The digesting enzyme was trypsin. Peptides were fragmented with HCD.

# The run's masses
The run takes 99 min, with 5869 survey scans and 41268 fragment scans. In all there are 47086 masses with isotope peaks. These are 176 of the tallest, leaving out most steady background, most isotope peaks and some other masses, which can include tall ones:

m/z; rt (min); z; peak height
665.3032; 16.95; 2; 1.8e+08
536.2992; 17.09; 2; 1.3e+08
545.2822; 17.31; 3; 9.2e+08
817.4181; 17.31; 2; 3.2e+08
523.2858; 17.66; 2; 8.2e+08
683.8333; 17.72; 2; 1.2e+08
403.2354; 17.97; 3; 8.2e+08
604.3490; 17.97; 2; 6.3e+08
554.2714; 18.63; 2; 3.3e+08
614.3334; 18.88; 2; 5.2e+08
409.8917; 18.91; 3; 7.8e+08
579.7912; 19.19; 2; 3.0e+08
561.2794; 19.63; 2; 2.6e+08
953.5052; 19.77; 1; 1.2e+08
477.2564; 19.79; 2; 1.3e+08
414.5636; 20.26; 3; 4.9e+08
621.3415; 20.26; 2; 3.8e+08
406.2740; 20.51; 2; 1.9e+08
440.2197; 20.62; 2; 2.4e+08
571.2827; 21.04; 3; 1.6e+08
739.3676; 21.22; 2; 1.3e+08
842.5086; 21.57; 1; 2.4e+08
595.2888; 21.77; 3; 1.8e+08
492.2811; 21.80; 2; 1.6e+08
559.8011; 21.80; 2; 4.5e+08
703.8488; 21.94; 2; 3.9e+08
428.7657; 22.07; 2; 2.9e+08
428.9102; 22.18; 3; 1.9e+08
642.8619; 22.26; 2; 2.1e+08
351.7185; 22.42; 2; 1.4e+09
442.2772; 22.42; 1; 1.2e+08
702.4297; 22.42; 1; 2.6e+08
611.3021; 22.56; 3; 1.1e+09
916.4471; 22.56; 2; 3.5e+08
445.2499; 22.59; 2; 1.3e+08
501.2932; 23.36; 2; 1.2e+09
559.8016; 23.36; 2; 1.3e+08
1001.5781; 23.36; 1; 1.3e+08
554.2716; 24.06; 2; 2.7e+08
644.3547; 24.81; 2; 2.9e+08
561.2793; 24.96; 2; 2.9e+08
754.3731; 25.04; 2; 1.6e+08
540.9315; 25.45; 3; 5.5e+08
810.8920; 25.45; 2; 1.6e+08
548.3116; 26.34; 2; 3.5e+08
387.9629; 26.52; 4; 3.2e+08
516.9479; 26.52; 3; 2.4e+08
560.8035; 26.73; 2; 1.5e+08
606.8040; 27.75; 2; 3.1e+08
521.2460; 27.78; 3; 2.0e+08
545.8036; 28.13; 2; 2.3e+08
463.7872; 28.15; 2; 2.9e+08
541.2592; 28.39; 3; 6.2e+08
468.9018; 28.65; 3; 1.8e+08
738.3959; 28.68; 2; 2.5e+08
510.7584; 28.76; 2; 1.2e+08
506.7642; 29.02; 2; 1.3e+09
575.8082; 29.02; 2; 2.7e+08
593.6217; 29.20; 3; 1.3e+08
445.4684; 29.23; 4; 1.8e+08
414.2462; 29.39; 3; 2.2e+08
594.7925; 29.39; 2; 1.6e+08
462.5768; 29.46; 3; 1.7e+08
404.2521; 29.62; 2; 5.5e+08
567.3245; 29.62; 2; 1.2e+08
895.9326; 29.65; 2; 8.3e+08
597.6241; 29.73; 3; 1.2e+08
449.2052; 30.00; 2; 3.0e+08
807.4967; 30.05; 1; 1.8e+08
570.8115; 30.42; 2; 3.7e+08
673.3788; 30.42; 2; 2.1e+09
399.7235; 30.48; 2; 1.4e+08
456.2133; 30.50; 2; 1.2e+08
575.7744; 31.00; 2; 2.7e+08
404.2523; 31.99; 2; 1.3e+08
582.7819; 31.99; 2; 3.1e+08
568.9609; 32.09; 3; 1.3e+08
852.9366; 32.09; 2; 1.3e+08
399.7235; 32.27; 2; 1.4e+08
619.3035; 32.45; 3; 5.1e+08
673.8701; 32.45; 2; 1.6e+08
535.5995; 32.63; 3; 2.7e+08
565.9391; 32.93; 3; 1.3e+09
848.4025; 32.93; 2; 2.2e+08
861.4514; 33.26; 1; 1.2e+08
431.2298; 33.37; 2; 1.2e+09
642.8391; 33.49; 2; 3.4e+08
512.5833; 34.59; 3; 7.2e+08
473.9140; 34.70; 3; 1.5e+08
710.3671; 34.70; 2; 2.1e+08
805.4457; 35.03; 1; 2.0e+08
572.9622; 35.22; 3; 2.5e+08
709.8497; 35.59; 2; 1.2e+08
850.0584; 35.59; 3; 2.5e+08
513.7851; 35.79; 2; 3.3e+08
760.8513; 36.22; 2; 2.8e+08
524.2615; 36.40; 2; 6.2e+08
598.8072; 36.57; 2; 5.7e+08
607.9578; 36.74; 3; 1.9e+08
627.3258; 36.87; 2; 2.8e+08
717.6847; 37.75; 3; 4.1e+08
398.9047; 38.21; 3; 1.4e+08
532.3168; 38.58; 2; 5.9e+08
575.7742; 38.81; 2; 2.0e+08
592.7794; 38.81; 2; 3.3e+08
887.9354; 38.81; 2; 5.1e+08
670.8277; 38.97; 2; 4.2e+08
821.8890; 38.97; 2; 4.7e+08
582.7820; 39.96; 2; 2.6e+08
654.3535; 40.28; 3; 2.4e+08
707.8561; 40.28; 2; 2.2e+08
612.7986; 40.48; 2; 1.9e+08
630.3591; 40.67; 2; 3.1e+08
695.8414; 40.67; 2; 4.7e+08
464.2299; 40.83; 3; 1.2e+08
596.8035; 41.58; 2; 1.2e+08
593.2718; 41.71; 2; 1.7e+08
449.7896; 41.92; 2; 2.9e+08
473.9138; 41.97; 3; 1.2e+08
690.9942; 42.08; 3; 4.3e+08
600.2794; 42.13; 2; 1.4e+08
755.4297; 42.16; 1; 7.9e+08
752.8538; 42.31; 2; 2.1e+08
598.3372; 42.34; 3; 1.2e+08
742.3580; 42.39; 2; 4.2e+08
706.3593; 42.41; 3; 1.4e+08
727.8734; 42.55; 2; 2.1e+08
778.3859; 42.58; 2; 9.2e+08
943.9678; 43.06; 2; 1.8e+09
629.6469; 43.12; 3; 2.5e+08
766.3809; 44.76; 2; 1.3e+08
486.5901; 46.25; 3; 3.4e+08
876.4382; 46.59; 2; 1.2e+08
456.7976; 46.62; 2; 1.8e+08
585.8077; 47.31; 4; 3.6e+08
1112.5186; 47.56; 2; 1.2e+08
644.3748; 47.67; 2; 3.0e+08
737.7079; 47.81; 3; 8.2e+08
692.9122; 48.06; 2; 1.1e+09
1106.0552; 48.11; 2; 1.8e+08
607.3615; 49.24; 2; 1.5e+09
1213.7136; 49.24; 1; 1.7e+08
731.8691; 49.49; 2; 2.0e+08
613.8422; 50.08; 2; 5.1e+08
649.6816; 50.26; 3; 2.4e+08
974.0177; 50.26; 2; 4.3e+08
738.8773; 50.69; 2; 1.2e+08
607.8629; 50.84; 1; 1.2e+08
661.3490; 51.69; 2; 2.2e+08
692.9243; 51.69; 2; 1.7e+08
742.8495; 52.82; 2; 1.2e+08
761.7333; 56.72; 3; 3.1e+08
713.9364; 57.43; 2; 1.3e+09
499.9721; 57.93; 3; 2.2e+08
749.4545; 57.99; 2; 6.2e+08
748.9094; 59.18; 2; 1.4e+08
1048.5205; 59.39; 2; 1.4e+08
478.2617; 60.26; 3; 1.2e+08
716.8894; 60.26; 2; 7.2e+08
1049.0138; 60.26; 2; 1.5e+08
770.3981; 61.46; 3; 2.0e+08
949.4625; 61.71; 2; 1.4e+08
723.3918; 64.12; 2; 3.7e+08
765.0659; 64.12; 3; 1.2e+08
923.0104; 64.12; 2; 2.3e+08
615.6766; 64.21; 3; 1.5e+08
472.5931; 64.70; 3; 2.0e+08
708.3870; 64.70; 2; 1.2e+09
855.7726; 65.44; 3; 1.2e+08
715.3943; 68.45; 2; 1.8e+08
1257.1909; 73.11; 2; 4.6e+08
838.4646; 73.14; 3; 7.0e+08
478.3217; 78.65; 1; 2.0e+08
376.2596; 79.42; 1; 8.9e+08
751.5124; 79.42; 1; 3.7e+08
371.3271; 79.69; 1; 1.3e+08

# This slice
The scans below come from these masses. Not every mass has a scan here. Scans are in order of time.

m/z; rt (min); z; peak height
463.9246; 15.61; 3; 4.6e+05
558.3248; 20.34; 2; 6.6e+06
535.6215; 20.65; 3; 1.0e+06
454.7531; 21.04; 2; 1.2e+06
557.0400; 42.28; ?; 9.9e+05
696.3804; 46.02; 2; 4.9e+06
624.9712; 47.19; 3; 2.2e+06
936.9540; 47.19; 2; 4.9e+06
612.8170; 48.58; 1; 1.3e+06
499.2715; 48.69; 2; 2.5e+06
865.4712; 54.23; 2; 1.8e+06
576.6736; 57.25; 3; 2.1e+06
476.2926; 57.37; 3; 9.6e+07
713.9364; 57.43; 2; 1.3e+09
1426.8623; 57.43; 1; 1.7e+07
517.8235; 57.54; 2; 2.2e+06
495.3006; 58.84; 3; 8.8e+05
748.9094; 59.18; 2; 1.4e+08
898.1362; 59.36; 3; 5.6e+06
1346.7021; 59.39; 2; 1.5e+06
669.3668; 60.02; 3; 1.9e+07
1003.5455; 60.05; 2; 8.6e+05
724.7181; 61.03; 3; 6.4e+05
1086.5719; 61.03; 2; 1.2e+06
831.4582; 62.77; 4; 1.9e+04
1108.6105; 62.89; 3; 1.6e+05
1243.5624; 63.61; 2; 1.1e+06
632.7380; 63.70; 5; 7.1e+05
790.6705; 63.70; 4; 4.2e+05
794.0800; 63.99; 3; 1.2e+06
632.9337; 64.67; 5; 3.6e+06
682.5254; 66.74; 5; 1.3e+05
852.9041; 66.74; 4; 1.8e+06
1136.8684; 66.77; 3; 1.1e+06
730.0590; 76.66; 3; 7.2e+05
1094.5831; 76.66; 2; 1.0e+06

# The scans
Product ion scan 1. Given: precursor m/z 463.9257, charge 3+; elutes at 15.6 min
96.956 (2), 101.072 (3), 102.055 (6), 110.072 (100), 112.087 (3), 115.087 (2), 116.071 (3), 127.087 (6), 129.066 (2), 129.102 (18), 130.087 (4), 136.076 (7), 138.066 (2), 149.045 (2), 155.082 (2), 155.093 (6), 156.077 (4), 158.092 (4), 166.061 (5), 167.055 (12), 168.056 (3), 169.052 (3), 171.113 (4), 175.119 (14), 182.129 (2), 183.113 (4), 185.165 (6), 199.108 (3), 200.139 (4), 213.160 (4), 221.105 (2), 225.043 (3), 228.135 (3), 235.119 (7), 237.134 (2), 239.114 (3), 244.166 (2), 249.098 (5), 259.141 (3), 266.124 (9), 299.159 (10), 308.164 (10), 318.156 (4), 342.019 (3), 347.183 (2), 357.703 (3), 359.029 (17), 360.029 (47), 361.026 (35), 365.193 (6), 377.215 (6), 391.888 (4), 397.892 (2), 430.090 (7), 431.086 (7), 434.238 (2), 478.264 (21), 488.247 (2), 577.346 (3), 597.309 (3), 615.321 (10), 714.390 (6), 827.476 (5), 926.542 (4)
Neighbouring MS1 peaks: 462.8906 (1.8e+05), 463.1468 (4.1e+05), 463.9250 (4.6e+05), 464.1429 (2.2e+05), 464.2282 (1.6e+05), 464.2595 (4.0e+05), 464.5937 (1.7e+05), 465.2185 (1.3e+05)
Matched peaks:
y1	175.119
y3	377.215
y4	478.264
y5	615.321
y5²⁺	308.164
y6	714.390
y6²⁺	357.703
y7	827.476
y8	926.542
y10³⁺	397.892
b2	199.108
y1-NH3	158.092
y2-NH3	259.141
y5-H2O	597.309
y5-H2O²⁺	299.159
b3-H2O	318.156
a2	171.113
internal VL-CO	185.165
internal QV-CO	200.139
internal VL	213.160
internal HT-H2O	221.105
internal QV	228.135
internal PH	235.119
internal VH	237.134
internal HT	239.114
internal HQ	266.124
internal HQV	365.193
immonium Q	101.072
immonium H	110.072
immonium R-NH3	112.087
Best match: TPHQVLVHTTTR
Probability correct: 99%

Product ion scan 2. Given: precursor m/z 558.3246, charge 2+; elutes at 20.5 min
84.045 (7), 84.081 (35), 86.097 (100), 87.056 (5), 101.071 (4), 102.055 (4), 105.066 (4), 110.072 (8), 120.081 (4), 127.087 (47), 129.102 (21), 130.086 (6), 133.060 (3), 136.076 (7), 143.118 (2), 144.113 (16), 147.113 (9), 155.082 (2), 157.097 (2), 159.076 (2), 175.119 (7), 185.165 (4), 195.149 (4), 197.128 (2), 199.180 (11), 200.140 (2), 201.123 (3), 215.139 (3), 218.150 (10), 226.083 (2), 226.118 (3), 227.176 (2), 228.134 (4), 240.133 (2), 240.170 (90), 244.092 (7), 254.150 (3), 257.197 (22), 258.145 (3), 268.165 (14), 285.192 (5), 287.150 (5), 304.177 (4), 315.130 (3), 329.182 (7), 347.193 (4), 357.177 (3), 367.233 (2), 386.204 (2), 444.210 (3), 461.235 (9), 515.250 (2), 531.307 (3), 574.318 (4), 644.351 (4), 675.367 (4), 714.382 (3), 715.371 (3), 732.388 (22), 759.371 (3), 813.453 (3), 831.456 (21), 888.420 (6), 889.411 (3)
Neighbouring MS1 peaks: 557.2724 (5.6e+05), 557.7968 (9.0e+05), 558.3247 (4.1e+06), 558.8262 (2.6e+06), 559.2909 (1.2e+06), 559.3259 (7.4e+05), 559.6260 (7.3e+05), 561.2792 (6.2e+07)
Matched peaks:
y1	147.113
y2	218.150
y3	347.193
y4	461.235
y5	574.318
y6	675.367
y7	732.388
y8	831.456
b2	285.192
y1-H2O	129.102
y1-NH3	130.086
y2-H2O	200.140
y2-NH3	201.123
y3-H2O	329.182
y4-NH3	444.210
y7-H2O	714.382
y8-H2O	813.453
b2-NH3	268.165
b3-NH3	367.233
a1	144.113
a2	257.197
internal VG	157.097
internal GT	159.076
internal TL-H2O	197.128
internal TL	215.139
internal NE-H2O	226.083
internal LN	228.134
internal VGT-H2O	240.133
internal NE	244.092
internal VGT	258.145
internal NEA	315.130
internal LNE	357.177
internal GTLN	386.204
immonium E-H2O	84.045
immonium K-NH3	84.081
immonium L/I	86.097
immonium N	87.056
immonium E	102.055
Best match: K(carb)IVGTLNEAK
Probability correct: 80%
Competing matches: (carb)-KIVGTLNEAK (10%)

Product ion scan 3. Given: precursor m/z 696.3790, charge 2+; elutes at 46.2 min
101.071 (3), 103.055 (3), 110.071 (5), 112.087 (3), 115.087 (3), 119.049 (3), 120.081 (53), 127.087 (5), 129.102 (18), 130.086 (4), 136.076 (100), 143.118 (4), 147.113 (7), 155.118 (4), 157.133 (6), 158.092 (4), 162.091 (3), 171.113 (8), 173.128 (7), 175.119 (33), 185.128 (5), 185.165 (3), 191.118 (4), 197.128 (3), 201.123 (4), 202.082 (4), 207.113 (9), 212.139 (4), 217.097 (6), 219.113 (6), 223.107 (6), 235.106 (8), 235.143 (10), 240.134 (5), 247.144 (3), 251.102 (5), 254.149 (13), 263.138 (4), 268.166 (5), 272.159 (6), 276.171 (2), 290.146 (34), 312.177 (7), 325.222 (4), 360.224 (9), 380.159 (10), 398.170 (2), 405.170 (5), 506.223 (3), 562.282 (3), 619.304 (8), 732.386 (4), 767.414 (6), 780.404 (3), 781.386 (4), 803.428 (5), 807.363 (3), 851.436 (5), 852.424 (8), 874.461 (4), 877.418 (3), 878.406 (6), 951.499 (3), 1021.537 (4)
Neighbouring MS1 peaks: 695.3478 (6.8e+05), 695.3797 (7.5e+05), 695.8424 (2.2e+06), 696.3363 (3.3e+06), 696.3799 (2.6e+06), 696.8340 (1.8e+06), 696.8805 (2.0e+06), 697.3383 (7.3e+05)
Matched peaks:
y1	147.113
y4	360.224
y6	562.282
y7	619.304
y8	732.386
y9	803.428
y10	874.461
y11	1021.537
b2	171.113
b3	272.159
y1-H2O	129.102
y1-NH3	130.086
b3-H2O	254.149
a2	143.118
immonium F	120.081
Best match: IGTVFAALGSDGGVK
Probability correct: 99%

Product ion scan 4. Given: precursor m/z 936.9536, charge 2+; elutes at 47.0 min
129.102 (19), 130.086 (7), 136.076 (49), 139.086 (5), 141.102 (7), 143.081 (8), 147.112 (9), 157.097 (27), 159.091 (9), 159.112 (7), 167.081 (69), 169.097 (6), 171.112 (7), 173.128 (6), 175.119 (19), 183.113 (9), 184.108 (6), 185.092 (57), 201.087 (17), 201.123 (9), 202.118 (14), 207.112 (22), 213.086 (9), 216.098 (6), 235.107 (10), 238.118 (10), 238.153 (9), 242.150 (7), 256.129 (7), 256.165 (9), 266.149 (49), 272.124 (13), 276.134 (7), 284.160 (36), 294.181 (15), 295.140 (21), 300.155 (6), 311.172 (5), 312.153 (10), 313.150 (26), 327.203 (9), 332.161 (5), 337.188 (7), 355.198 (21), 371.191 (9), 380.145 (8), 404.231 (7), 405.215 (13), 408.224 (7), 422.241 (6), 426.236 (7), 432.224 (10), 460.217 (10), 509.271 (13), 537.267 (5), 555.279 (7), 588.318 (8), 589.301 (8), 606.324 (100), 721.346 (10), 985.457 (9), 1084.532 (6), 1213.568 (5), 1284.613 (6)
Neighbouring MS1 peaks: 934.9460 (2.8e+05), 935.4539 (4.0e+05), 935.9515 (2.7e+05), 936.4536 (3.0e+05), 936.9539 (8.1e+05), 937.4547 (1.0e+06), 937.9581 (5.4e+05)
Matched peaks:
y1	147.112
y2	294.181
y3	422.241
y4	509.271
y5	606.324
y6	721.346
y8	985.457
y9	1084.532
y10	1213.568
y11	1284.613
b2	235.107
b3	332.161
b6	589.301
y1-H2O	129.102
y1-NH3	130.086
y3-H2O	404.231
y3-NH3	405.215
y5-H2O	588.318
a2	207.112
internal APS-H2O	238.118
internal VAA	242.150
internal APS	256.129
internal PSV-H2O	266.149
internal AAE	272.124
internal PSV	284.160
internal PSQ-H2O	295.140
internal AEV	300.155
internal PSQ	313.150
internal APSV	355.198
internal VAAE	371.191
internal TYD	380.145
internal PSVAA	426.236
internal PSQF	460.217
internal PSVAAE	555.279
immonium Y	136.076
Best match: YAPSVAAEVTYDPSQFK
Probability correct: 99%

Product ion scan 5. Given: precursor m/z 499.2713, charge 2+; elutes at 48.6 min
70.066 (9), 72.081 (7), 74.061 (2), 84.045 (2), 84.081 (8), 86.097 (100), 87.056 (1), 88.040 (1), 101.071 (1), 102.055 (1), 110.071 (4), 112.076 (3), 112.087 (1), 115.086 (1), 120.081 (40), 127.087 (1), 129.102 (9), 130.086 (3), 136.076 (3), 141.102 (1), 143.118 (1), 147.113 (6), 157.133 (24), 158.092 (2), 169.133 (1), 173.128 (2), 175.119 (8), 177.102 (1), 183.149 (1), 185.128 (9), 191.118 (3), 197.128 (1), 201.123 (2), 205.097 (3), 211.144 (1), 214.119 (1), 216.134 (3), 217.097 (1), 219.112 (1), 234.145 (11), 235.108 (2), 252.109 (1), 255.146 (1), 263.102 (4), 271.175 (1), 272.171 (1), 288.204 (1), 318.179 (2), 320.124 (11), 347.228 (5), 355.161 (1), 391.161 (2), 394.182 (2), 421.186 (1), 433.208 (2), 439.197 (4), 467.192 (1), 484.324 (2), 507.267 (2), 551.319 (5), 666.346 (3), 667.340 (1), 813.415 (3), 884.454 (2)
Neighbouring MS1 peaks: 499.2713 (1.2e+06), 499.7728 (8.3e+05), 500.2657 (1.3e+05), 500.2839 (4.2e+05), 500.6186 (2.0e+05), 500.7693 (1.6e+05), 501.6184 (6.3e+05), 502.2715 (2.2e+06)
Matched peaks:
y1	147.113
y2	234.145
y3	347.228
y5	551.319
y6	666.346
y7	813.415
y8	884.454
b2	185.128
y1-H2O	129.102
y1-NH3	130.086
y2-H2O	216.134
a2	157.133
internal LS-CO	173.128
internal GF-CO	177.102
internal AF-CO	191.118
internal LS	201.123
internal GF	205.097
internal AF	219.112
internal FD-CO	235.108
internal FD	263.102
internal GFL	318.179
internal FDG	320.124
internal AFDG	391.161
internal DGFL	433.208
internal FDGF	467.192
immonium K-NH3	84.081
immonium L/I	86.097
immonium D	88.040
immonium F	120.081
Best match: LAFDGFLSK
Probability correct: 99%

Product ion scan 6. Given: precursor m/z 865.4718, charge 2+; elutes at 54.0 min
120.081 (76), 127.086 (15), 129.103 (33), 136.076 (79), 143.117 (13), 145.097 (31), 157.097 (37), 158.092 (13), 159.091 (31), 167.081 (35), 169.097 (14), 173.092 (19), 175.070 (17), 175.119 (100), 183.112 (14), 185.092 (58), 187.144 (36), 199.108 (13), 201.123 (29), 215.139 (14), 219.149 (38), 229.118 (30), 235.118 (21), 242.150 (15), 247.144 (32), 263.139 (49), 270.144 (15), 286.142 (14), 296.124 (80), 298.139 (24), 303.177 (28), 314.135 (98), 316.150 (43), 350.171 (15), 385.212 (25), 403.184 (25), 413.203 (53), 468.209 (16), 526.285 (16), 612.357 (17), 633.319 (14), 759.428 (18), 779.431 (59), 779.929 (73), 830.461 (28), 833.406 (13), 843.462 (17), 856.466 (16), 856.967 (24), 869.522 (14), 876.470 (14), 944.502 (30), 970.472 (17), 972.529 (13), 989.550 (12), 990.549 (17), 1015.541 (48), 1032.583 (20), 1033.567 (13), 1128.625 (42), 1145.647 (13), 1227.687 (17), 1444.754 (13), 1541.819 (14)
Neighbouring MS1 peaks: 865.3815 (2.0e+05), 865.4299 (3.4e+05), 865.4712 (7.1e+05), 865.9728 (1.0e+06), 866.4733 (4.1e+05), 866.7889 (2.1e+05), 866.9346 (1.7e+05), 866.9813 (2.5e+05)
Matched peaks:
y1	175.119
y2	303.177
y9	1032.583
y10	1145.647
y14²⁺	779.431
b2	173.092
b3	270.144
y1-NH3	158.092
y5-NH3	612.357
y6-NH3	759.428
y7-NH3	830.461
y8-NH3	944.502
y9-NH3	1015.541
y10-NH3	1128.625
y11-NH3	1227.687
b5-H2O	468.209
a2	145.097
a3	242.150
precursor-H2O²⁺	856.466
precursor-NH3²⁺	856.967
internal TPS	286.142
internal PSE-H2O	296.124
internal SEV-H2O	298.139
internal PSE	314.135
internal SEV	316.150
internal PSEV	413.203
internal PSEVL	526.285
immonium F	120.081
y14²⁺ 13C	779.929
Best match: ATPSEVLANAFGLRQR
Probability correct: 90%

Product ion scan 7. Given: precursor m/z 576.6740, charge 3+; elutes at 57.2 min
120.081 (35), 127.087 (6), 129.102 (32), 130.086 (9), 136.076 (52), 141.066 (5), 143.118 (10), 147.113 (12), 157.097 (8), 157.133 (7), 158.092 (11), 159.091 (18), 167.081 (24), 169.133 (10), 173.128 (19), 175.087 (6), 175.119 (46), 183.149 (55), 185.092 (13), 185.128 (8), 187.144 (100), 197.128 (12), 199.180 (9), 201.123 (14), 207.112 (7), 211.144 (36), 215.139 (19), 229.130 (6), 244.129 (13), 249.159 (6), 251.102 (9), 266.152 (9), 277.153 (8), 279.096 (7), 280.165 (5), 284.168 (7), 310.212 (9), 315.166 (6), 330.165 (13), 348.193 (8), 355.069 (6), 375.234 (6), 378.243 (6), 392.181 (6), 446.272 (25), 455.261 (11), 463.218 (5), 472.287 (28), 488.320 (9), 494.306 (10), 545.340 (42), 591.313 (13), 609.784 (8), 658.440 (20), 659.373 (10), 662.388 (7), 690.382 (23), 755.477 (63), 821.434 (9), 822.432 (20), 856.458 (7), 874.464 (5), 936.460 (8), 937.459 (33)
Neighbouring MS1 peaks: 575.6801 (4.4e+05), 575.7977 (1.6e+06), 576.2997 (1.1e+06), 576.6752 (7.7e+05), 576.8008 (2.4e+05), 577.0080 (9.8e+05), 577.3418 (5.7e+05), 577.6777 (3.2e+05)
Matched peaks:
y1	175.119
y4	446.272
y5	545.340
y7	755.477
y7²⁺	378.243
b2	244.129
b5	591.313
b6	690.382
b8	874.464
y1-NH3	158.092
y2-NH3	229.130
b8-H2O	856.458
a6	662.388
internal VPL	310.212
internal YLA	348.193
internal DYL	392.181
internal DYLA	463.218
immonium Y	136.076
Best match: KDYLAVPSVPLVSLAR
Probability correct: 99%

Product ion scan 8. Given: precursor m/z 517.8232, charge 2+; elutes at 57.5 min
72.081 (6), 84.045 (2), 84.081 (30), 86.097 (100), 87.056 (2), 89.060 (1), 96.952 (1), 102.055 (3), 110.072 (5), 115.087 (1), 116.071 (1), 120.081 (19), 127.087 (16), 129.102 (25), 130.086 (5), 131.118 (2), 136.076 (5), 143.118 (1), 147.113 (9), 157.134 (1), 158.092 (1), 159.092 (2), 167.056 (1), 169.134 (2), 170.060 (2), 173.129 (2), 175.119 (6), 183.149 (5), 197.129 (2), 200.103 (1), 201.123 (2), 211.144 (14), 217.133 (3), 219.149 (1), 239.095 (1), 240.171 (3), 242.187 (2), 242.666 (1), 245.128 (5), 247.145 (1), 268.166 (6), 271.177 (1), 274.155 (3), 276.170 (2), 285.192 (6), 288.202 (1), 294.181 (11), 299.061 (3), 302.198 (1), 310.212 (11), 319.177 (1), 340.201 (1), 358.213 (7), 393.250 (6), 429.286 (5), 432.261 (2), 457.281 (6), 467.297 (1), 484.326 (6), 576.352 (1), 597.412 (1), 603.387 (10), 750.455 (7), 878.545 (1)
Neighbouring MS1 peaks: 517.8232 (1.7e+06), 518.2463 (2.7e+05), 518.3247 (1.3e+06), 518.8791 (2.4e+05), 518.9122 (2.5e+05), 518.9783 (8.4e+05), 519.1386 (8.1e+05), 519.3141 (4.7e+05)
Matched peaks:
y1	147.113
y2	294.181
y3	393.250
y5	603.387
y5²⁺	302.198
y6	750.455
b2	285.192
b3	432.261
y1-H2O	129.102
y1-NH3	130.086
y2-H2O	276.170
b2-NH3	268.166
internal PL-CO	183.149
internal PL	211.144
internal FP-CO	217.133
internal VF-CO	219.149
internal FP	245.128
internal VF	247.145
internal PLV	310.212
internal K(carb)F	319.177
internal FPL	358.213
internal FPLV	457.281
immonium V	72.081
immonium K-NH3	84.081
immonium L/I	86.097
immonium F	120.081
Best match: IK(carb)FPLVFK
Probability correct: 50%
Competing matches: (carb)-IKFPLVFK (35%)

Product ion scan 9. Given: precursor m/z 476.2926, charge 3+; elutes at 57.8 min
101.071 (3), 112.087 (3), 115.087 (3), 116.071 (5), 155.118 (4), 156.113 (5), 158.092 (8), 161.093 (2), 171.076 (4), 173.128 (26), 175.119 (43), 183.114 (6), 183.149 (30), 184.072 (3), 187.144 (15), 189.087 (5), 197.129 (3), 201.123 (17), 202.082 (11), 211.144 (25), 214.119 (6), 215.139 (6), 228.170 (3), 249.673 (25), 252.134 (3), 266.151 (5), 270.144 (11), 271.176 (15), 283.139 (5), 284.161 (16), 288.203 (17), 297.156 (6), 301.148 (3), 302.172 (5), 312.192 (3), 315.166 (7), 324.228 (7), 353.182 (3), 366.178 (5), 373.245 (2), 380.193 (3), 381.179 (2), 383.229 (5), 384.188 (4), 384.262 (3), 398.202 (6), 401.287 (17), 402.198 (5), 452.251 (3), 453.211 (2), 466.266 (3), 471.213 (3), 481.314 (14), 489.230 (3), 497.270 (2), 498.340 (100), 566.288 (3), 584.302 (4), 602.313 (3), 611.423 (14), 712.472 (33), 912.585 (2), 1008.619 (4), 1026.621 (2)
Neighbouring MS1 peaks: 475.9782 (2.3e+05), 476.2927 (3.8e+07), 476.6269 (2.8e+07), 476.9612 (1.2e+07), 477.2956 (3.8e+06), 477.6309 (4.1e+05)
Matched peaks:
y1	175.119
y2	288.203
y3	401.287
y4	498.340
y4²⁺	249.673
y5	611.423
y6	712.472
y8	912.585
y9	1026.621
b2	201.123
b3	302.172
b6	602.313
y1-NH3	158.092
y2-NH3	271.176
y3-NH3	384.262
y4-NH3	481.314
y9-H2O	1008.619
b2-H2O	183.114
b3-H2O	284.161
b4-H2O	383.229
b5-H2O	497.270
b6-H2O	584.302
a2	173.128
internal ST-CO	161.093
internal ST-H2O	171.076
internal LP-CO	183.149
internal NS-H2O	184.072
internal LT-CO	187.144
internal ST	189.087
internal LT-H2O	197.129
internal NS	202.082
internal LP	211.144
internal VN	214.119
internal LT	215.139
internal VNS-H2O	283.139
internal TVN-H2O	297.156
internal VNS	301.148
internal TLP	312.192
internal TVN	315.166
internal LPI	324.228
internal STVN	402.198
immonium R-NH3	112.087
Best match: ISTVNSLTLPILR
Probability correct: 99%

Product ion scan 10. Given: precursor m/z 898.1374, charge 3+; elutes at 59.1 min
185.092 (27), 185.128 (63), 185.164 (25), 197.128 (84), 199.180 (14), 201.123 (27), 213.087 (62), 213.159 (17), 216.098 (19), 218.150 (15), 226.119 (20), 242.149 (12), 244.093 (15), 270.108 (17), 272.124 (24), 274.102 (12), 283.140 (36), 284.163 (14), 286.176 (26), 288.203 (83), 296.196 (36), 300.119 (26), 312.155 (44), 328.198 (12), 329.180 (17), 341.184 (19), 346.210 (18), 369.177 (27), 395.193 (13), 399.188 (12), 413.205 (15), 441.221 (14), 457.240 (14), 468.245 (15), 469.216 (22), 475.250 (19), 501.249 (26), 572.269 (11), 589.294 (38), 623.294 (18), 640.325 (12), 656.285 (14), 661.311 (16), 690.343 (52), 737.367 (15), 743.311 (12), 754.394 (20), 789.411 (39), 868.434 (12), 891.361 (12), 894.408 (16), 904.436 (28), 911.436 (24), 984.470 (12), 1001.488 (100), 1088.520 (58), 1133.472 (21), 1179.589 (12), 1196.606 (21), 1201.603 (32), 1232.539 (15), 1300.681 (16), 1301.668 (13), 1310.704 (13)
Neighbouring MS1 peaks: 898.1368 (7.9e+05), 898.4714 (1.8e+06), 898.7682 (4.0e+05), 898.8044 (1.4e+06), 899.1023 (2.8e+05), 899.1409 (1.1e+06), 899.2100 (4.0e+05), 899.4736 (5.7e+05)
Matched peaks:
y2	218.150
y3	346.210
y4	475.250
y5	589.294
y6	690.343
y7	789.411
y8	904.436
y9	1001.488
y9²⁺	501.249
y10	1088.520
y11	1201.603
y12	1300.681
b2	185.128
b3	286.176
b7	754.394
b11	1196.606
y2-NH3	201.123
y3-H2O	328.198
y3-NH3	329.180
y4-H2O	457.240
y5-NH3	572.269
y9-NH3	984.470
b7-NH3	737.367
b11-NH3	1179.589
internal SP	185.092
internal VI-CO	185.164
internal PV	197.128
internal DP	213.087
internal VI	213.159
internal TN	216.098
internal NE	244.093
internal GDP	270.108
internal VGD	272.124
internal PAN	283.140
internal PVV	296.196
internal SPD	300.119
internal DPV	312.155
internal ATPA	341.184
internal VGDP	369.177
internal SPDV	399.188
internal ISPD	413.205
internal PANW	469.216
internal PANWK(carb)	640.325
internal PDVTNE	656.285
Best match: IATPANWK(carb)VGDPVVISPDVTNEQAK
Probability correct: 90%

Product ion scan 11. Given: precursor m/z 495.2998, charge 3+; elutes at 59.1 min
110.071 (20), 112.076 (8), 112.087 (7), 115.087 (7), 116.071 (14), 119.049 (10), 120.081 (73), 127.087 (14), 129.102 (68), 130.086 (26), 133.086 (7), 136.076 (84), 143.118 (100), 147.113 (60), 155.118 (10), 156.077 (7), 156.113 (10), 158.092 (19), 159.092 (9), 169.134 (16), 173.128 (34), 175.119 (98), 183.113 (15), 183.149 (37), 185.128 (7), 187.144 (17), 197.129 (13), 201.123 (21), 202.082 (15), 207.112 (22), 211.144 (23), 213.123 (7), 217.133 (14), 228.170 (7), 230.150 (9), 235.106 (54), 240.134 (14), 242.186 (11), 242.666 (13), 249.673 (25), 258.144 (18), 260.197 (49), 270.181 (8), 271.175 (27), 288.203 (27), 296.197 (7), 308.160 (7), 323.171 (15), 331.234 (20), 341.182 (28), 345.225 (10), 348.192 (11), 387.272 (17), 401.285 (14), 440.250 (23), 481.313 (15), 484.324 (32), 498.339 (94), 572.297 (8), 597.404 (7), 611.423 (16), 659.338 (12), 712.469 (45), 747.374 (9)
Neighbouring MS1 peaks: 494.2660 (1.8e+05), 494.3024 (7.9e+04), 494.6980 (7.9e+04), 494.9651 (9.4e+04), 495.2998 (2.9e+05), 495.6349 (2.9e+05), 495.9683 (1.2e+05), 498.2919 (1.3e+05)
Against scan 9, this peptide measures about 57.02 Da heavier. Recurring here: scan 9's y1, y2, y3, y4, y4²⁺, y5 and y6. Moved by the same mass: that scan's b2 to 258.144, b6 to 659.338.
Matched peaks:
y1	175.119
y2	288.203
y3	401.285
y4	498.339
y4²⁺	249.673
y5	611.423
y6	712.469
b2	258.144
b5	572.297
b6	659.338
y1-NH3	158.092
y2-NH3	271.175
y4-NH3	481.313
b2-H2O	240.134
b3-H2O	341.182
b4-H2O	440.250
a1	143.118
a2	230.150
immonium R-NH3	112.087
Best match: (cam)-ISTVNSLTLPILR
Probability correct: 70%

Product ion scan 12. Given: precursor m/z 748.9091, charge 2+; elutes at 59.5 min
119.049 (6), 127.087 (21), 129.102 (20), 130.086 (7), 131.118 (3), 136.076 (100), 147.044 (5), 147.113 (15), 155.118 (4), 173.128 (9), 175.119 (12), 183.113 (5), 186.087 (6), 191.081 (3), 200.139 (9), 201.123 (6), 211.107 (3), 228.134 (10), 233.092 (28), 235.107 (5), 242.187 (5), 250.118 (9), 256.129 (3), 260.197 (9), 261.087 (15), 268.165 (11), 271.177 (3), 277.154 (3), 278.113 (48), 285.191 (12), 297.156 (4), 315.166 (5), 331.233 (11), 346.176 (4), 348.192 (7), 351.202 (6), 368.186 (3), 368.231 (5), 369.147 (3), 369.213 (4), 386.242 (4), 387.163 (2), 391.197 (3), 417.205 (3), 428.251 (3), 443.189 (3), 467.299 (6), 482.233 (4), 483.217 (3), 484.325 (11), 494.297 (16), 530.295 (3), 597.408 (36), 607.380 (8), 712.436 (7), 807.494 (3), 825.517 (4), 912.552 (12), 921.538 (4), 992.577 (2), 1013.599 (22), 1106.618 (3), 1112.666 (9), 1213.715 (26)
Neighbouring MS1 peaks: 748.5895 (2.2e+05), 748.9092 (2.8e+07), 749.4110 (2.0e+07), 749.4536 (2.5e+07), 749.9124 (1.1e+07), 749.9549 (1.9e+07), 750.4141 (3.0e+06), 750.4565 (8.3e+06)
Matched peaks:
y1	147.113
y2	260.197
y3	331.233
y4	494.297
y5	607.380
y7	807.494
y8	921.538
y9	992.577
y10	1106.618
b2	278.113
b3	391.197
y1-H2O	129.102
y1-NH3	130.086
y2-H2O	242.187
b2-NH3	261.087
a2	250.118
internal NSI-H2O	297.156
internal NSI	315.166
internal IYA	348.192
internal NANS	387.163
internal NSII	428.251
immonium Y	136.076
Best match: YNLNANSIIYALK
Probability correct: 50%
Competing matches: YNLNANSILYALK (50%)

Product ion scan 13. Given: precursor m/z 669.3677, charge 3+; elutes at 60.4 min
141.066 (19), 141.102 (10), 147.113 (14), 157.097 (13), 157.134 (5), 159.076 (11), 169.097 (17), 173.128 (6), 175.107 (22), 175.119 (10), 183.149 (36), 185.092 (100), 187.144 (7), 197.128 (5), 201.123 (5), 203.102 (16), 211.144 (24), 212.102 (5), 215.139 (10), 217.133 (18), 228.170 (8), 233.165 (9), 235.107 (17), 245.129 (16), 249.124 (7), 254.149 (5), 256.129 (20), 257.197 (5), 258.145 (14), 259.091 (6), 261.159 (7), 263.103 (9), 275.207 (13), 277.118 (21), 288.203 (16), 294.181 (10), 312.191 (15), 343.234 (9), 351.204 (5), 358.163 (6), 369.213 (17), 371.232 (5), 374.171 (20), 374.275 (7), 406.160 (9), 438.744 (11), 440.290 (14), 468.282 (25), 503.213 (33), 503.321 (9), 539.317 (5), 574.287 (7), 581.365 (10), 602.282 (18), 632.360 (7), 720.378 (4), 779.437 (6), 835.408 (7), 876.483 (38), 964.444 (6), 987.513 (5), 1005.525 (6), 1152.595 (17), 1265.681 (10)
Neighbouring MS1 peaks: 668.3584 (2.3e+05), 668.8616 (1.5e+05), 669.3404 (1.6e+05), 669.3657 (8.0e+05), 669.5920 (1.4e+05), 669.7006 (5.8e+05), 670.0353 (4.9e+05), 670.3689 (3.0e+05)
Matched peaks:
y1	147.113
y2	275.207
y3	374.275
y4	503.321
y5	632.360
y6	779.437
y7	876.483
y7²⁺	438.744
y8	1005.525
y9	1152.595
y10	1265.681
b2	203.102
y2-H2O	257.197
y8-H2O	987.513
b2-H2O	185.092
b3-H2O	256.129
a2	175.107
internal TGV	258.145
internal PLT-H2O	294.181
internal PLT	312.191
internal EEV	358.163
internal PLTG	369.213
internal LTGV	371.232
internal FEP	374.171
internal FEE	406.160
internal PLTGV	468.282
internal EPFE	503.213
internal PLTGVI	581.365
internal PFEEV	602.282
Best match: TTAPLTGVIFEPFEEVKK
Probability correct: 99%

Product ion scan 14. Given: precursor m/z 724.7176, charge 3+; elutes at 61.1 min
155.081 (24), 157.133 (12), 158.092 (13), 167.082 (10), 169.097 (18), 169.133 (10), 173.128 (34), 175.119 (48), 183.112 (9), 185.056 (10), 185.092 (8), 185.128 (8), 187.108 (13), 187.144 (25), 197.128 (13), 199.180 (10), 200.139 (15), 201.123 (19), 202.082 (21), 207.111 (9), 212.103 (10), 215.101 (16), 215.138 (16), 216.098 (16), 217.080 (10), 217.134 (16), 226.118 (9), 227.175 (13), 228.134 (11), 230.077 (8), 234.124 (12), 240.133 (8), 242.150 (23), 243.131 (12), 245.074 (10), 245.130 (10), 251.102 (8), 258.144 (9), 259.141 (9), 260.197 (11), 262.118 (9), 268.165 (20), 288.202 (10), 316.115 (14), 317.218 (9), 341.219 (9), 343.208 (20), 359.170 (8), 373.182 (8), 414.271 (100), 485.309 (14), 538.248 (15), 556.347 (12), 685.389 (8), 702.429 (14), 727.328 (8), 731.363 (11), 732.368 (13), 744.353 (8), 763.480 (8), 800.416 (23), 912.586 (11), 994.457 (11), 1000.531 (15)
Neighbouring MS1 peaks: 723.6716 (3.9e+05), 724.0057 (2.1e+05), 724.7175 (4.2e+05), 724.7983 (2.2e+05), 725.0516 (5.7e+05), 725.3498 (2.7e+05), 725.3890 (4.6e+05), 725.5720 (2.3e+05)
Matched peaks:
y2	260.197
y3	317.218
y4	414.271
y5	485.309
y6	556.347
y7	685.389
y8	800.416
y10	1000.531
b2	215.101
b7	744.353
b7-NH3	727.328
a2	187.108
internal APG	226.118
internal AAP	240.133
internal PGL	268.165
internal DEA	316.115
internal NLL	341.219
Best match: VDTNSNLLTTITVDEAAPGLK
Probability correct: 99%

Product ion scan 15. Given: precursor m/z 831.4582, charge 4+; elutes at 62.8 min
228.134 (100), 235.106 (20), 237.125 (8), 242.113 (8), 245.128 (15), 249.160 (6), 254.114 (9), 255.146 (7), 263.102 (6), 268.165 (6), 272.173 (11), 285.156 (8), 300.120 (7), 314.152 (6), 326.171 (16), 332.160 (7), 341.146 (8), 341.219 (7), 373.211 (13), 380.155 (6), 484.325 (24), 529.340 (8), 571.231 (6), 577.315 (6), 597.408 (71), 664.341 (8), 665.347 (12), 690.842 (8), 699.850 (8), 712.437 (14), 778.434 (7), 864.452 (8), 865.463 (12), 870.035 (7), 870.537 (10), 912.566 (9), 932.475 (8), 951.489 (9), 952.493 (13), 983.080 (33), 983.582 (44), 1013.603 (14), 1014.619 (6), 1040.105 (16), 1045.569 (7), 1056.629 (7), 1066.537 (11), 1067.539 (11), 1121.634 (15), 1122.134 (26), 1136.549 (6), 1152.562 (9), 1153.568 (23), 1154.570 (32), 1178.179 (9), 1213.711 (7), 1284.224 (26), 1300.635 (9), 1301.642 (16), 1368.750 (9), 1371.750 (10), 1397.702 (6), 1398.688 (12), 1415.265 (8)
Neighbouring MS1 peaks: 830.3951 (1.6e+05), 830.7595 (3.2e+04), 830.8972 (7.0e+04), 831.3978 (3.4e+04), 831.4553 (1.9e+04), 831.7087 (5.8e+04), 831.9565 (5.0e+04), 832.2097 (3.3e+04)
Matched peaks:
y4	484.325
y5	597.408
y6	712.437
y8	912.566
y9	1013.603
y11	1213.711
y16²⁺	870.035
y18²⁺	983.080
y19²⁺	1040.105
y20²⁺	1121.634
y21²⁺	1178.179
y23²⁺	1284.224
b2	228.134
b3	341.219
internal GPS	242.113
internal IGP	268.165
internal NIG	285.156
internal SPD	300.120
internal PDI	326.171
internal NPE	341.146
y16²⁺ 13C	870.537
y18²⁺ 13C	983.582
y20²⁺ 13C	1122.134
Best match: LNIGPSSSPDIYNPEAGRIKTVTSLDLPVLR
Probability correct: 90%
Another precursor seems to contribute: DFPFSNSSLSASFPR/2 at m/z 829.89, with b2 263.102, y2 272.173, y5 577.315, y6 664.341, y9 951.489, y11 1152.562

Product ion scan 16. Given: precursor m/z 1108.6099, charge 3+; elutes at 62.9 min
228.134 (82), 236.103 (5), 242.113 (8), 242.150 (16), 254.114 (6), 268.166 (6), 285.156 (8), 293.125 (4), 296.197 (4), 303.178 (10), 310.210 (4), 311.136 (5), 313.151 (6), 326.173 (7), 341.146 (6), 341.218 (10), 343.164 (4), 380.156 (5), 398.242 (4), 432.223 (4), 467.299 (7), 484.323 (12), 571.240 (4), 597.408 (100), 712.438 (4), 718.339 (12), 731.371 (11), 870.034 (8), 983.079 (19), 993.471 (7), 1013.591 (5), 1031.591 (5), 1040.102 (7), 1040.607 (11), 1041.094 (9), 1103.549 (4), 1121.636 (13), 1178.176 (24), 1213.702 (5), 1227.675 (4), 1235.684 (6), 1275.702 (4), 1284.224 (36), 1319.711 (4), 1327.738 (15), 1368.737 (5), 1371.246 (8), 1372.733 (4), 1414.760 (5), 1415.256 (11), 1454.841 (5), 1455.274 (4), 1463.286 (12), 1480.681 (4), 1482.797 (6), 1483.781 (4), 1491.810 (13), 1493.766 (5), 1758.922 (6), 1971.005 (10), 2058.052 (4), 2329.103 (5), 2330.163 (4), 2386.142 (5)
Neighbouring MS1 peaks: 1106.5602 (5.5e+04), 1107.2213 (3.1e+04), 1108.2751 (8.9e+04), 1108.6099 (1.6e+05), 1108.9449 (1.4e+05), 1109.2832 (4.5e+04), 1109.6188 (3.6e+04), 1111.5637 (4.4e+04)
Matched peaks:
y4	484.323
y5	597.408
y6	712.438
y9	1013.591
y11	1213.702
y16²⁺	870.034
y18²⁺	983.079
y19²⁺	1040.102
y20²⁺	1121.636
y21²⁺	1178.176
y22²⁺	1235.684
y23²⁺	1284.224
y24²⁺	1327.738
y25²⁺	1371.246
y26²⁺	1414.760
y27²⁺	1463.286
y28²⁺	1491.810
b2	228.134
b3	341.218
b4	398.242
y4-NH3	467.299
y19-NH3²⁺	1031.591
y23-NH3²⁺	1275.702
y28-H2O²⁺	1482.797
internal GPS	242.113
internal IGP	268.166
internal NIG	285.156
internal PDI	326.173
internal NPE	341.146
internal PSSSPD	571.240
y19²⁺ 13C	1040.607
y26²⁺ 13C	1415.256
Best match: LNIGPSSSPDIYNPEAGRIKTVTSLDLPVLR selected as M+1
Probability correct: 99%

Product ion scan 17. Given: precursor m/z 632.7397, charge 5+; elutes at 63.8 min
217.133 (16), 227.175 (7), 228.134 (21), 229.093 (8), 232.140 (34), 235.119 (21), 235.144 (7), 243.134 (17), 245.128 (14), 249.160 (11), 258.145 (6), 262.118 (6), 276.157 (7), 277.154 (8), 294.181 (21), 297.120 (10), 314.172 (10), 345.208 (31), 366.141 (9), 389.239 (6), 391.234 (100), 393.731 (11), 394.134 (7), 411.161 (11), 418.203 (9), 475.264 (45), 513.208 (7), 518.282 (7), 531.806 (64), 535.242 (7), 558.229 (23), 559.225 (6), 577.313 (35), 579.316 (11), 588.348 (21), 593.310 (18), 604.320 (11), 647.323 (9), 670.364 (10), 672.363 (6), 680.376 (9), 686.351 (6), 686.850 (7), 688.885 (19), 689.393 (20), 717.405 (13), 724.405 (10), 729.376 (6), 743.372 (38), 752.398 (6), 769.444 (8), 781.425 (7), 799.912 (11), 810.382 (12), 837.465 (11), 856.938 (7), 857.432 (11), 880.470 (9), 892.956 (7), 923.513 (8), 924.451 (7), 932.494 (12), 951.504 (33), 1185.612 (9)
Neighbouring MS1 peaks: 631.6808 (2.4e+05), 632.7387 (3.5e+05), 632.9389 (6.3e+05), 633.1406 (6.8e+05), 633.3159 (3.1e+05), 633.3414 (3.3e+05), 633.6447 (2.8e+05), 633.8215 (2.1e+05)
Matched peaks:
y2	232.140
y4	418.203
y7²⁺	393.731
y8²⁺	475.264
y9²⁺	531.806
y10²⁺	588.348
y12²⁺	688.885
y13²⁺	724.405
y14²⁺	781.425
b2	277.154
b3²⁺	217.133
b5	604.320
b6	717.405
b7	880.470
b8	951.504
b10	1185.612
b10²⁺	593.310
b11²⁺	686.351
b12²⁺	743.372
b13²⁺	799.912
b14²⁺	856.938
y6-NH3	670.364
y8-NH3	932.494
y12-NH3²⁺	680.376
a2	249.160
a8	923.513
internal LL	227.175
internal NI	228.134
internal PH	235.119
internal PHWN	535.242
b11²⁺ 13C	686.850
y12²⁺ 13C	689.393
b14²⁺ 13C	857.432
Best match: LYRNGIYAPHWNINANSLLYVIRGEGR
Probability correct: 99%

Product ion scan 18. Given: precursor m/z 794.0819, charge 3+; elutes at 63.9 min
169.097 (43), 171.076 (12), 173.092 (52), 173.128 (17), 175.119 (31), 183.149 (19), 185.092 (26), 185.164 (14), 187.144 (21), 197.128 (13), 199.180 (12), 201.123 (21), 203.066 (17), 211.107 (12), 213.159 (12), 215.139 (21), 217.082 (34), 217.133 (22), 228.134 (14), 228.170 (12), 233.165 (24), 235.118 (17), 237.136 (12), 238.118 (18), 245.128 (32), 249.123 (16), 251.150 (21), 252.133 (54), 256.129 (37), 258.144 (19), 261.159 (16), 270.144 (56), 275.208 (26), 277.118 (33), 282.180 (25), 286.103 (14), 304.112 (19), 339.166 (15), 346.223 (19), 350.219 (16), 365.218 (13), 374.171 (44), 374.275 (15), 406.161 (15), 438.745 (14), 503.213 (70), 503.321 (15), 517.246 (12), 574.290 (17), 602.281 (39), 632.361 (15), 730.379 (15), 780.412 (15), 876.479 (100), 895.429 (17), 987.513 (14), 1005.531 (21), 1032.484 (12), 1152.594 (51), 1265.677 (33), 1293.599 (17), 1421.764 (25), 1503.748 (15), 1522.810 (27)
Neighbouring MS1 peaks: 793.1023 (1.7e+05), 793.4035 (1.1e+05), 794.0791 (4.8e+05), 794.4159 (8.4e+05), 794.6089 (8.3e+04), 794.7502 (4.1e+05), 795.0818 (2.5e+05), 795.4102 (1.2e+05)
Matched peaks:
y2	275.208
y3	374.275
y4	503.321
y5	632.361
y7	876.479
y7²⁺	438.745
y8	1005.531
y9	1152.594
y10	1265.677
y12	1421.764
y13	1522.810
b2	173.092
y8-H2O	987.513
b3-H2O	256.129
internal PAT-H2O	252.133
internal TGV	258.144
internal PAT	270.144
internal TDS-H2O	286.103
internal TDS	304.112
internal FEP	374.171
internal FEE	406.161
internal EPFE	503.213
internal PFEEV	602.281
internal PFEEVK	730.379
Best match: ATTDSPATLTGVIFEPFEEVKK
Probability correct: 99%

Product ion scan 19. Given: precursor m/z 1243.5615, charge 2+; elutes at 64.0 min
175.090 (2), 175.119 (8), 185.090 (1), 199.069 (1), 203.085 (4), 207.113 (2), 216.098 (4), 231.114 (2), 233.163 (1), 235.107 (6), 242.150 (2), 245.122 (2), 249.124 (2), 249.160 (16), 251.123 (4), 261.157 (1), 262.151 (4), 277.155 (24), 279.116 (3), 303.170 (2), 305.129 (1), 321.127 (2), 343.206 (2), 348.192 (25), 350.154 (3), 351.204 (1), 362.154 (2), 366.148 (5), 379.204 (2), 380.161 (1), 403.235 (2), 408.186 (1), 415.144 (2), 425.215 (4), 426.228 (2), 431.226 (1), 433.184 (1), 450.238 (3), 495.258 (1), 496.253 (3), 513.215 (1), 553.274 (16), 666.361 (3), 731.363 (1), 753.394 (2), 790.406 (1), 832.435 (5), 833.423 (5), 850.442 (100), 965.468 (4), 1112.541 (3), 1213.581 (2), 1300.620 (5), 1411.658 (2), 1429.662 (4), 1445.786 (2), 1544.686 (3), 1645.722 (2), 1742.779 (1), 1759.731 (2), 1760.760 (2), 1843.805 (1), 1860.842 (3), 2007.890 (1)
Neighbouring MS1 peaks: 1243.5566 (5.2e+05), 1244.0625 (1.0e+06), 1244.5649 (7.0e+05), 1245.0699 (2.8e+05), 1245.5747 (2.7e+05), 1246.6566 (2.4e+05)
Matched peaks:
y1	175.119
y2	262.151
y3	425.215
y4	496.253
y5	553.274
y6	666.361
y7	753.394
y8	850.442
y9	965.468
y10	1112.541
y11	1213.581
y12	1300.620
y13	1429.662
y14	1544.686
y15	1645.722
y17	1860.842
y18	2007.890
b2	277.155
b3	348.192
y2-NH3	245.122
y3-NH3	408.186
y8-H2O	832.435
y8-NH3	833.423
y13-H2O	1411.658
y17-NH3	1843.805
a2	249.160
internal AM-CO	175.090
internal AM	203.085
internal YA-CO	207.113
internal TN	216.098
internal FT-H2O	231.114
internal YA	235.107
internal IGA	242.150
internal FT	249.124
internal MF-CO	251.123
internal MF	279.116
internal AMF	350.154
internal MFT-H2O	362.154
internal YAM	366.148
internal MFT	380.161
internal YAMF	513.215
Best match: IYAMFTNTDESTFDPSIGAYSR
Probability correct: 99%

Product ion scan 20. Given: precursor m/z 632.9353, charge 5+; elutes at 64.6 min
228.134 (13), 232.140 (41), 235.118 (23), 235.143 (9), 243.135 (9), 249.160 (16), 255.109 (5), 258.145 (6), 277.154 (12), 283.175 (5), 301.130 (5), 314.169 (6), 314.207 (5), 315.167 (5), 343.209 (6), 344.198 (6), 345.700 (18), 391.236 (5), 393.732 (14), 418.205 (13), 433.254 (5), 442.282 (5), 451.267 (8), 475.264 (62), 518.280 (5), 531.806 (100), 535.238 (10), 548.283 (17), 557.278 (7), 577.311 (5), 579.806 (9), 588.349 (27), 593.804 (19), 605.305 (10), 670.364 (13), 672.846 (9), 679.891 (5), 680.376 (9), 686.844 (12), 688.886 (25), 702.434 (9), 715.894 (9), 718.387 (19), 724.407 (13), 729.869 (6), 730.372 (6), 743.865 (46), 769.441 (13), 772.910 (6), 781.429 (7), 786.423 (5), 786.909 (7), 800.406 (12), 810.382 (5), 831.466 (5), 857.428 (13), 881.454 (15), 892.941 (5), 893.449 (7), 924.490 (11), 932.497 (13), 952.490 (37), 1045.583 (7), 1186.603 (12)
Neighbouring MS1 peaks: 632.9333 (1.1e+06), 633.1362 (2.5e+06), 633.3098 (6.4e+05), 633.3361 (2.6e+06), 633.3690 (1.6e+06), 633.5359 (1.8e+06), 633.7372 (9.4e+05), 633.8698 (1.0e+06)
Relative to scan 17, this peptide measures about 0.98 Da heavier. The peaks in common include scan 17's y4, y7²⁺, y8²⁺, y9²⁺, y10²⁺, y12²⁺, y13²⁺ and y14²⁺. Shifted by that mass: scan 17's b5 to 605.305, b6 to 718.387, b7 to 881.454, b8 to 952.490, b10 to 1186.603.
Matched peaks:
y2	232.140
y4	418.205
y6²⁺	344.198
y7²⁺	393.732
y8²⁺	475.264
y9²⁺	531.806
y10²⁺	588.349
y12²⁺	688.886
y13²⁺	724.407
y14²⁺	781.429
b2	277.154
b3	433.254
b4	548.283
b5	605.305
b6	718.387
b7	881.454
b8	952.490
b10	1186.603
b10²⁺	593.804
b11²⁺	686.844
b12²⁺	743.865
b13²⁺	800.406
b14²⁺	857.428
b15²⁺	892.941
y5-NH3	557.278
y6-NH3	670.364
y8-NH3	932.497
y9-NH3	1045.583
y12-NH3²⁺	680.376
y13-NH3²⁺	715.894
y14-NH3²⁺	772.910
a2	249.160
a5	577.311
a8	924.490
internal NI	228.134
internal PH	235.118
internal WN	301.130
internal SLL	314.207
internal NSL	315.167
internal PHWN	535.238
b15²⁺ 13C	893.449
Best match: LYRN(deam)GIYAPHWNINANSLLYVIRGEGR
Probability correct: 98%

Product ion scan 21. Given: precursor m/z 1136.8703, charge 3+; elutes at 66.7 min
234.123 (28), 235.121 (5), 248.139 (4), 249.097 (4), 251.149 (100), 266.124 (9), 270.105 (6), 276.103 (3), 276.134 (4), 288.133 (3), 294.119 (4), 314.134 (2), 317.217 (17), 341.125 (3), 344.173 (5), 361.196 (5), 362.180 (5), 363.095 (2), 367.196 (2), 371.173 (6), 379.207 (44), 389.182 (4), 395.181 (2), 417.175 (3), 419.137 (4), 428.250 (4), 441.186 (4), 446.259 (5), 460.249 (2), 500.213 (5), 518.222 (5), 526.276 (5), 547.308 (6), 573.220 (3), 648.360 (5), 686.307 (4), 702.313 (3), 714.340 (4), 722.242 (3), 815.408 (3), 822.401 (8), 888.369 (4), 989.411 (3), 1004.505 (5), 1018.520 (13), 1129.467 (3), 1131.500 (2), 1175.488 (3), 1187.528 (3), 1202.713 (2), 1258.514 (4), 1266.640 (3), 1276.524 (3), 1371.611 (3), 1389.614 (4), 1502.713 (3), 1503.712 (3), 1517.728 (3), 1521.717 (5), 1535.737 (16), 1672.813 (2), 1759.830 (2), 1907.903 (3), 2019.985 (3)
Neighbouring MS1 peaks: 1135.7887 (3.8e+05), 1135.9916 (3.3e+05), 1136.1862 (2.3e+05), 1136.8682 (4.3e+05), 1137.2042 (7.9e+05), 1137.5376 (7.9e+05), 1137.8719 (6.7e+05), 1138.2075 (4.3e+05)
Matched peaks:
y3	317.217
y4	446.259
y5	547.308
y6	648.360
y7	822.401
y9	1018.520
y11	1266.640
y14	1535.737
y15	1672.813
y16	1759.830
y18	2019.985
b2	251.149
b3	379.207
b4	526.276
b5	686.307
b7	888.369
b8	989.411
b9	1175.488
b11	1389.614
b12	1502.713
y4-H2O	428.250
y14-H2O	1517.728
b3-H2O	361.196
b3-NH3	362.180
b11-H2O	1371.611
b20-NH3²⁺	1187.528
internal QF-CO	248.139
internal HQ	266.124
internal C(pam)T	276.103
internal QF	276.134
internal TW	288.133
internal C(cam)SD	363.095
internal PVC(pam)	371.173
internal TWT	389.182
internal PGDF	417.175
internal PGDFT	518.222
internal HQFC(cam)	573.220
internal PVC(pam)TTE	702.313
b12 13C	1503.712
Best match: LHQFC(cam)SDTWTILFSHPGDFTPVC(pam)TTELGK
Probability correct: 90%

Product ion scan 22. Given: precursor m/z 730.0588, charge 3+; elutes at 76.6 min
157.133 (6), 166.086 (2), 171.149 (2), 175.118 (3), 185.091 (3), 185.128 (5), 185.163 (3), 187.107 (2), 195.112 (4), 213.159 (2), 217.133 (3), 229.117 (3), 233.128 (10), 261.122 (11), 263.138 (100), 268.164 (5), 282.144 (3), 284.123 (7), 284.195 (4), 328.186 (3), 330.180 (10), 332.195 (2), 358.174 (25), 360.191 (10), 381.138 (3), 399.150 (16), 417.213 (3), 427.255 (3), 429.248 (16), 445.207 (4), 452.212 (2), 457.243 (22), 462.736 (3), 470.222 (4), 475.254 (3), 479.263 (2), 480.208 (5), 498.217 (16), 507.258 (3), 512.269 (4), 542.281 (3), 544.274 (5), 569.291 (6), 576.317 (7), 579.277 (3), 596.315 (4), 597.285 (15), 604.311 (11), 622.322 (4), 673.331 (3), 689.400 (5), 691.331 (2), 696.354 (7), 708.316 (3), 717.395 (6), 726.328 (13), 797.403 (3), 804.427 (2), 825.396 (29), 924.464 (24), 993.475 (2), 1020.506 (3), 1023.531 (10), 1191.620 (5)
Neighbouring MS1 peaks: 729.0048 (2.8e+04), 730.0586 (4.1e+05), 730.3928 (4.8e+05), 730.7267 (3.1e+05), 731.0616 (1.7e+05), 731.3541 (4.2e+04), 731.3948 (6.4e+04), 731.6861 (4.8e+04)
Matched peaks:
y1	166.086
y2	263.138
b5	498.217
b6	597.285
b7	696.354
b8	825.396
b9	924.464
b10	1023.531
b5-H2O	480.208
b6-H2O	579.277
b12-H2O	1191.620
a5	470.222
a6	569.291
a8	797.403
internal SP	185.091
internal VS	187.107
internal PP	195.112
internal VE	229.117
internal PY-CO	233.128
internal PY	261.122
internal SPP	282.144
internal PGE	284.123
internal VVE	328.186
internal PPY	358.174
internal PYV	360.191
internal PGED	399.150
internal VVEV	427.255
internal SPPY	445.207
internal PPYV	457.243
internal PYVF	507.258
internal PPYVF	604.311
internal PPYVFL	717.395
Best match: VPGEDVVEVVVSPPYVFLPF
Probability correct: 90%

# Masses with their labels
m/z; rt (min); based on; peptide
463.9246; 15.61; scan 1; TPHQVLVHTTTR
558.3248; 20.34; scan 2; K(carb)IVGTLNEAK (site uncertain)
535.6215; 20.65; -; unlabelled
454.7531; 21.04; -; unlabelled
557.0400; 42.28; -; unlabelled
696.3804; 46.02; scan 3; IGTVFAALGSDGGVK
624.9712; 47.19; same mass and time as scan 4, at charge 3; YAPSVAAEVTYDPSQFK
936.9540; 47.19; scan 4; YAPSVAAEVTYDPSQFK
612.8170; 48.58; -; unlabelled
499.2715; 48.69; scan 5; LAFDGFLSK
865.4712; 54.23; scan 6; ATPSEVLANAFGLRQR
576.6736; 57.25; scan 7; KDYLAVPSVPLVSLAR
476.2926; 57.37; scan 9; ISTVNSLTLPILR
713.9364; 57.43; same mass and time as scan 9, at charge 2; ISTVNSLTLPILR
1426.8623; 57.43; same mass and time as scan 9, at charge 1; ISTVNSLTLPILR
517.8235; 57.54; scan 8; IK(carb)FPLVFK (site uncertain)
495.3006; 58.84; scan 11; (cam)-ISTVNSLTLPILR (uncertain)
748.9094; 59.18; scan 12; YNLNANSIIYALK (I or L uncertain)
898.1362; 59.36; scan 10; IATPANWK(carb)VGDPVVISPDVTNEQAK
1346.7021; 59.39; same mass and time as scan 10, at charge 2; IATPANWK(carb)VGDPVVISPDVTNEQAK
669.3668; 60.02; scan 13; TTAPLTGVIFEPFEEVKK
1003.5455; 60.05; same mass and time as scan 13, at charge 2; TTAPLTGVIFEPFEEVKK
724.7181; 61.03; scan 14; VDTNSNLLTTITVDEAAPGLK
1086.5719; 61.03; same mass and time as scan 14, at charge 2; VDTNSNLLTTITVDEAAPGLK
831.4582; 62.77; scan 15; LNIGPSSSPDIYNPEAGRIKTVTSLDLPVLR
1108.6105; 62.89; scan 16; LNIGPSSSPDIYNPEAGRIKTVTSLDLPVLR selected as M+1
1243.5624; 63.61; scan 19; IYAMFTNTDESTFDPSIGAYSR
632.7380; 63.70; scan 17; LYRNGIYAPHWNINANSLLYVIRGEGR
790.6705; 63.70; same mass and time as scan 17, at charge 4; LYRNGIYAPHWNINANSLLYVIRGEGR
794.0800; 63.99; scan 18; ATTDSPATLTGVIFEPFEEVKK
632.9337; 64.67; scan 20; LYRN(deam)GIYAPHWNINANSLLYVIRGEGR
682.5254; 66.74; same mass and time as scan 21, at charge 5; LHQFC(cam)SDTWTILFSHPGDFTPVC(pam)TTELGK
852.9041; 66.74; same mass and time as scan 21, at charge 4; LHQFC(cam)SDTWTILFSHPGDFTPVC(pam)TTELGK
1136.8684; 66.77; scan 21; LHQFC(cam)SDTWTILFSHPGDFTPVC(pam)TTELGK
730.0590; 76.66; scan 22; VPGEDVVEVVVSPPYVFLPF
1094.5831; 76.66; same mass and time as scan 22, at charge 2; VPGEDVVEVVVSPPYVFLPF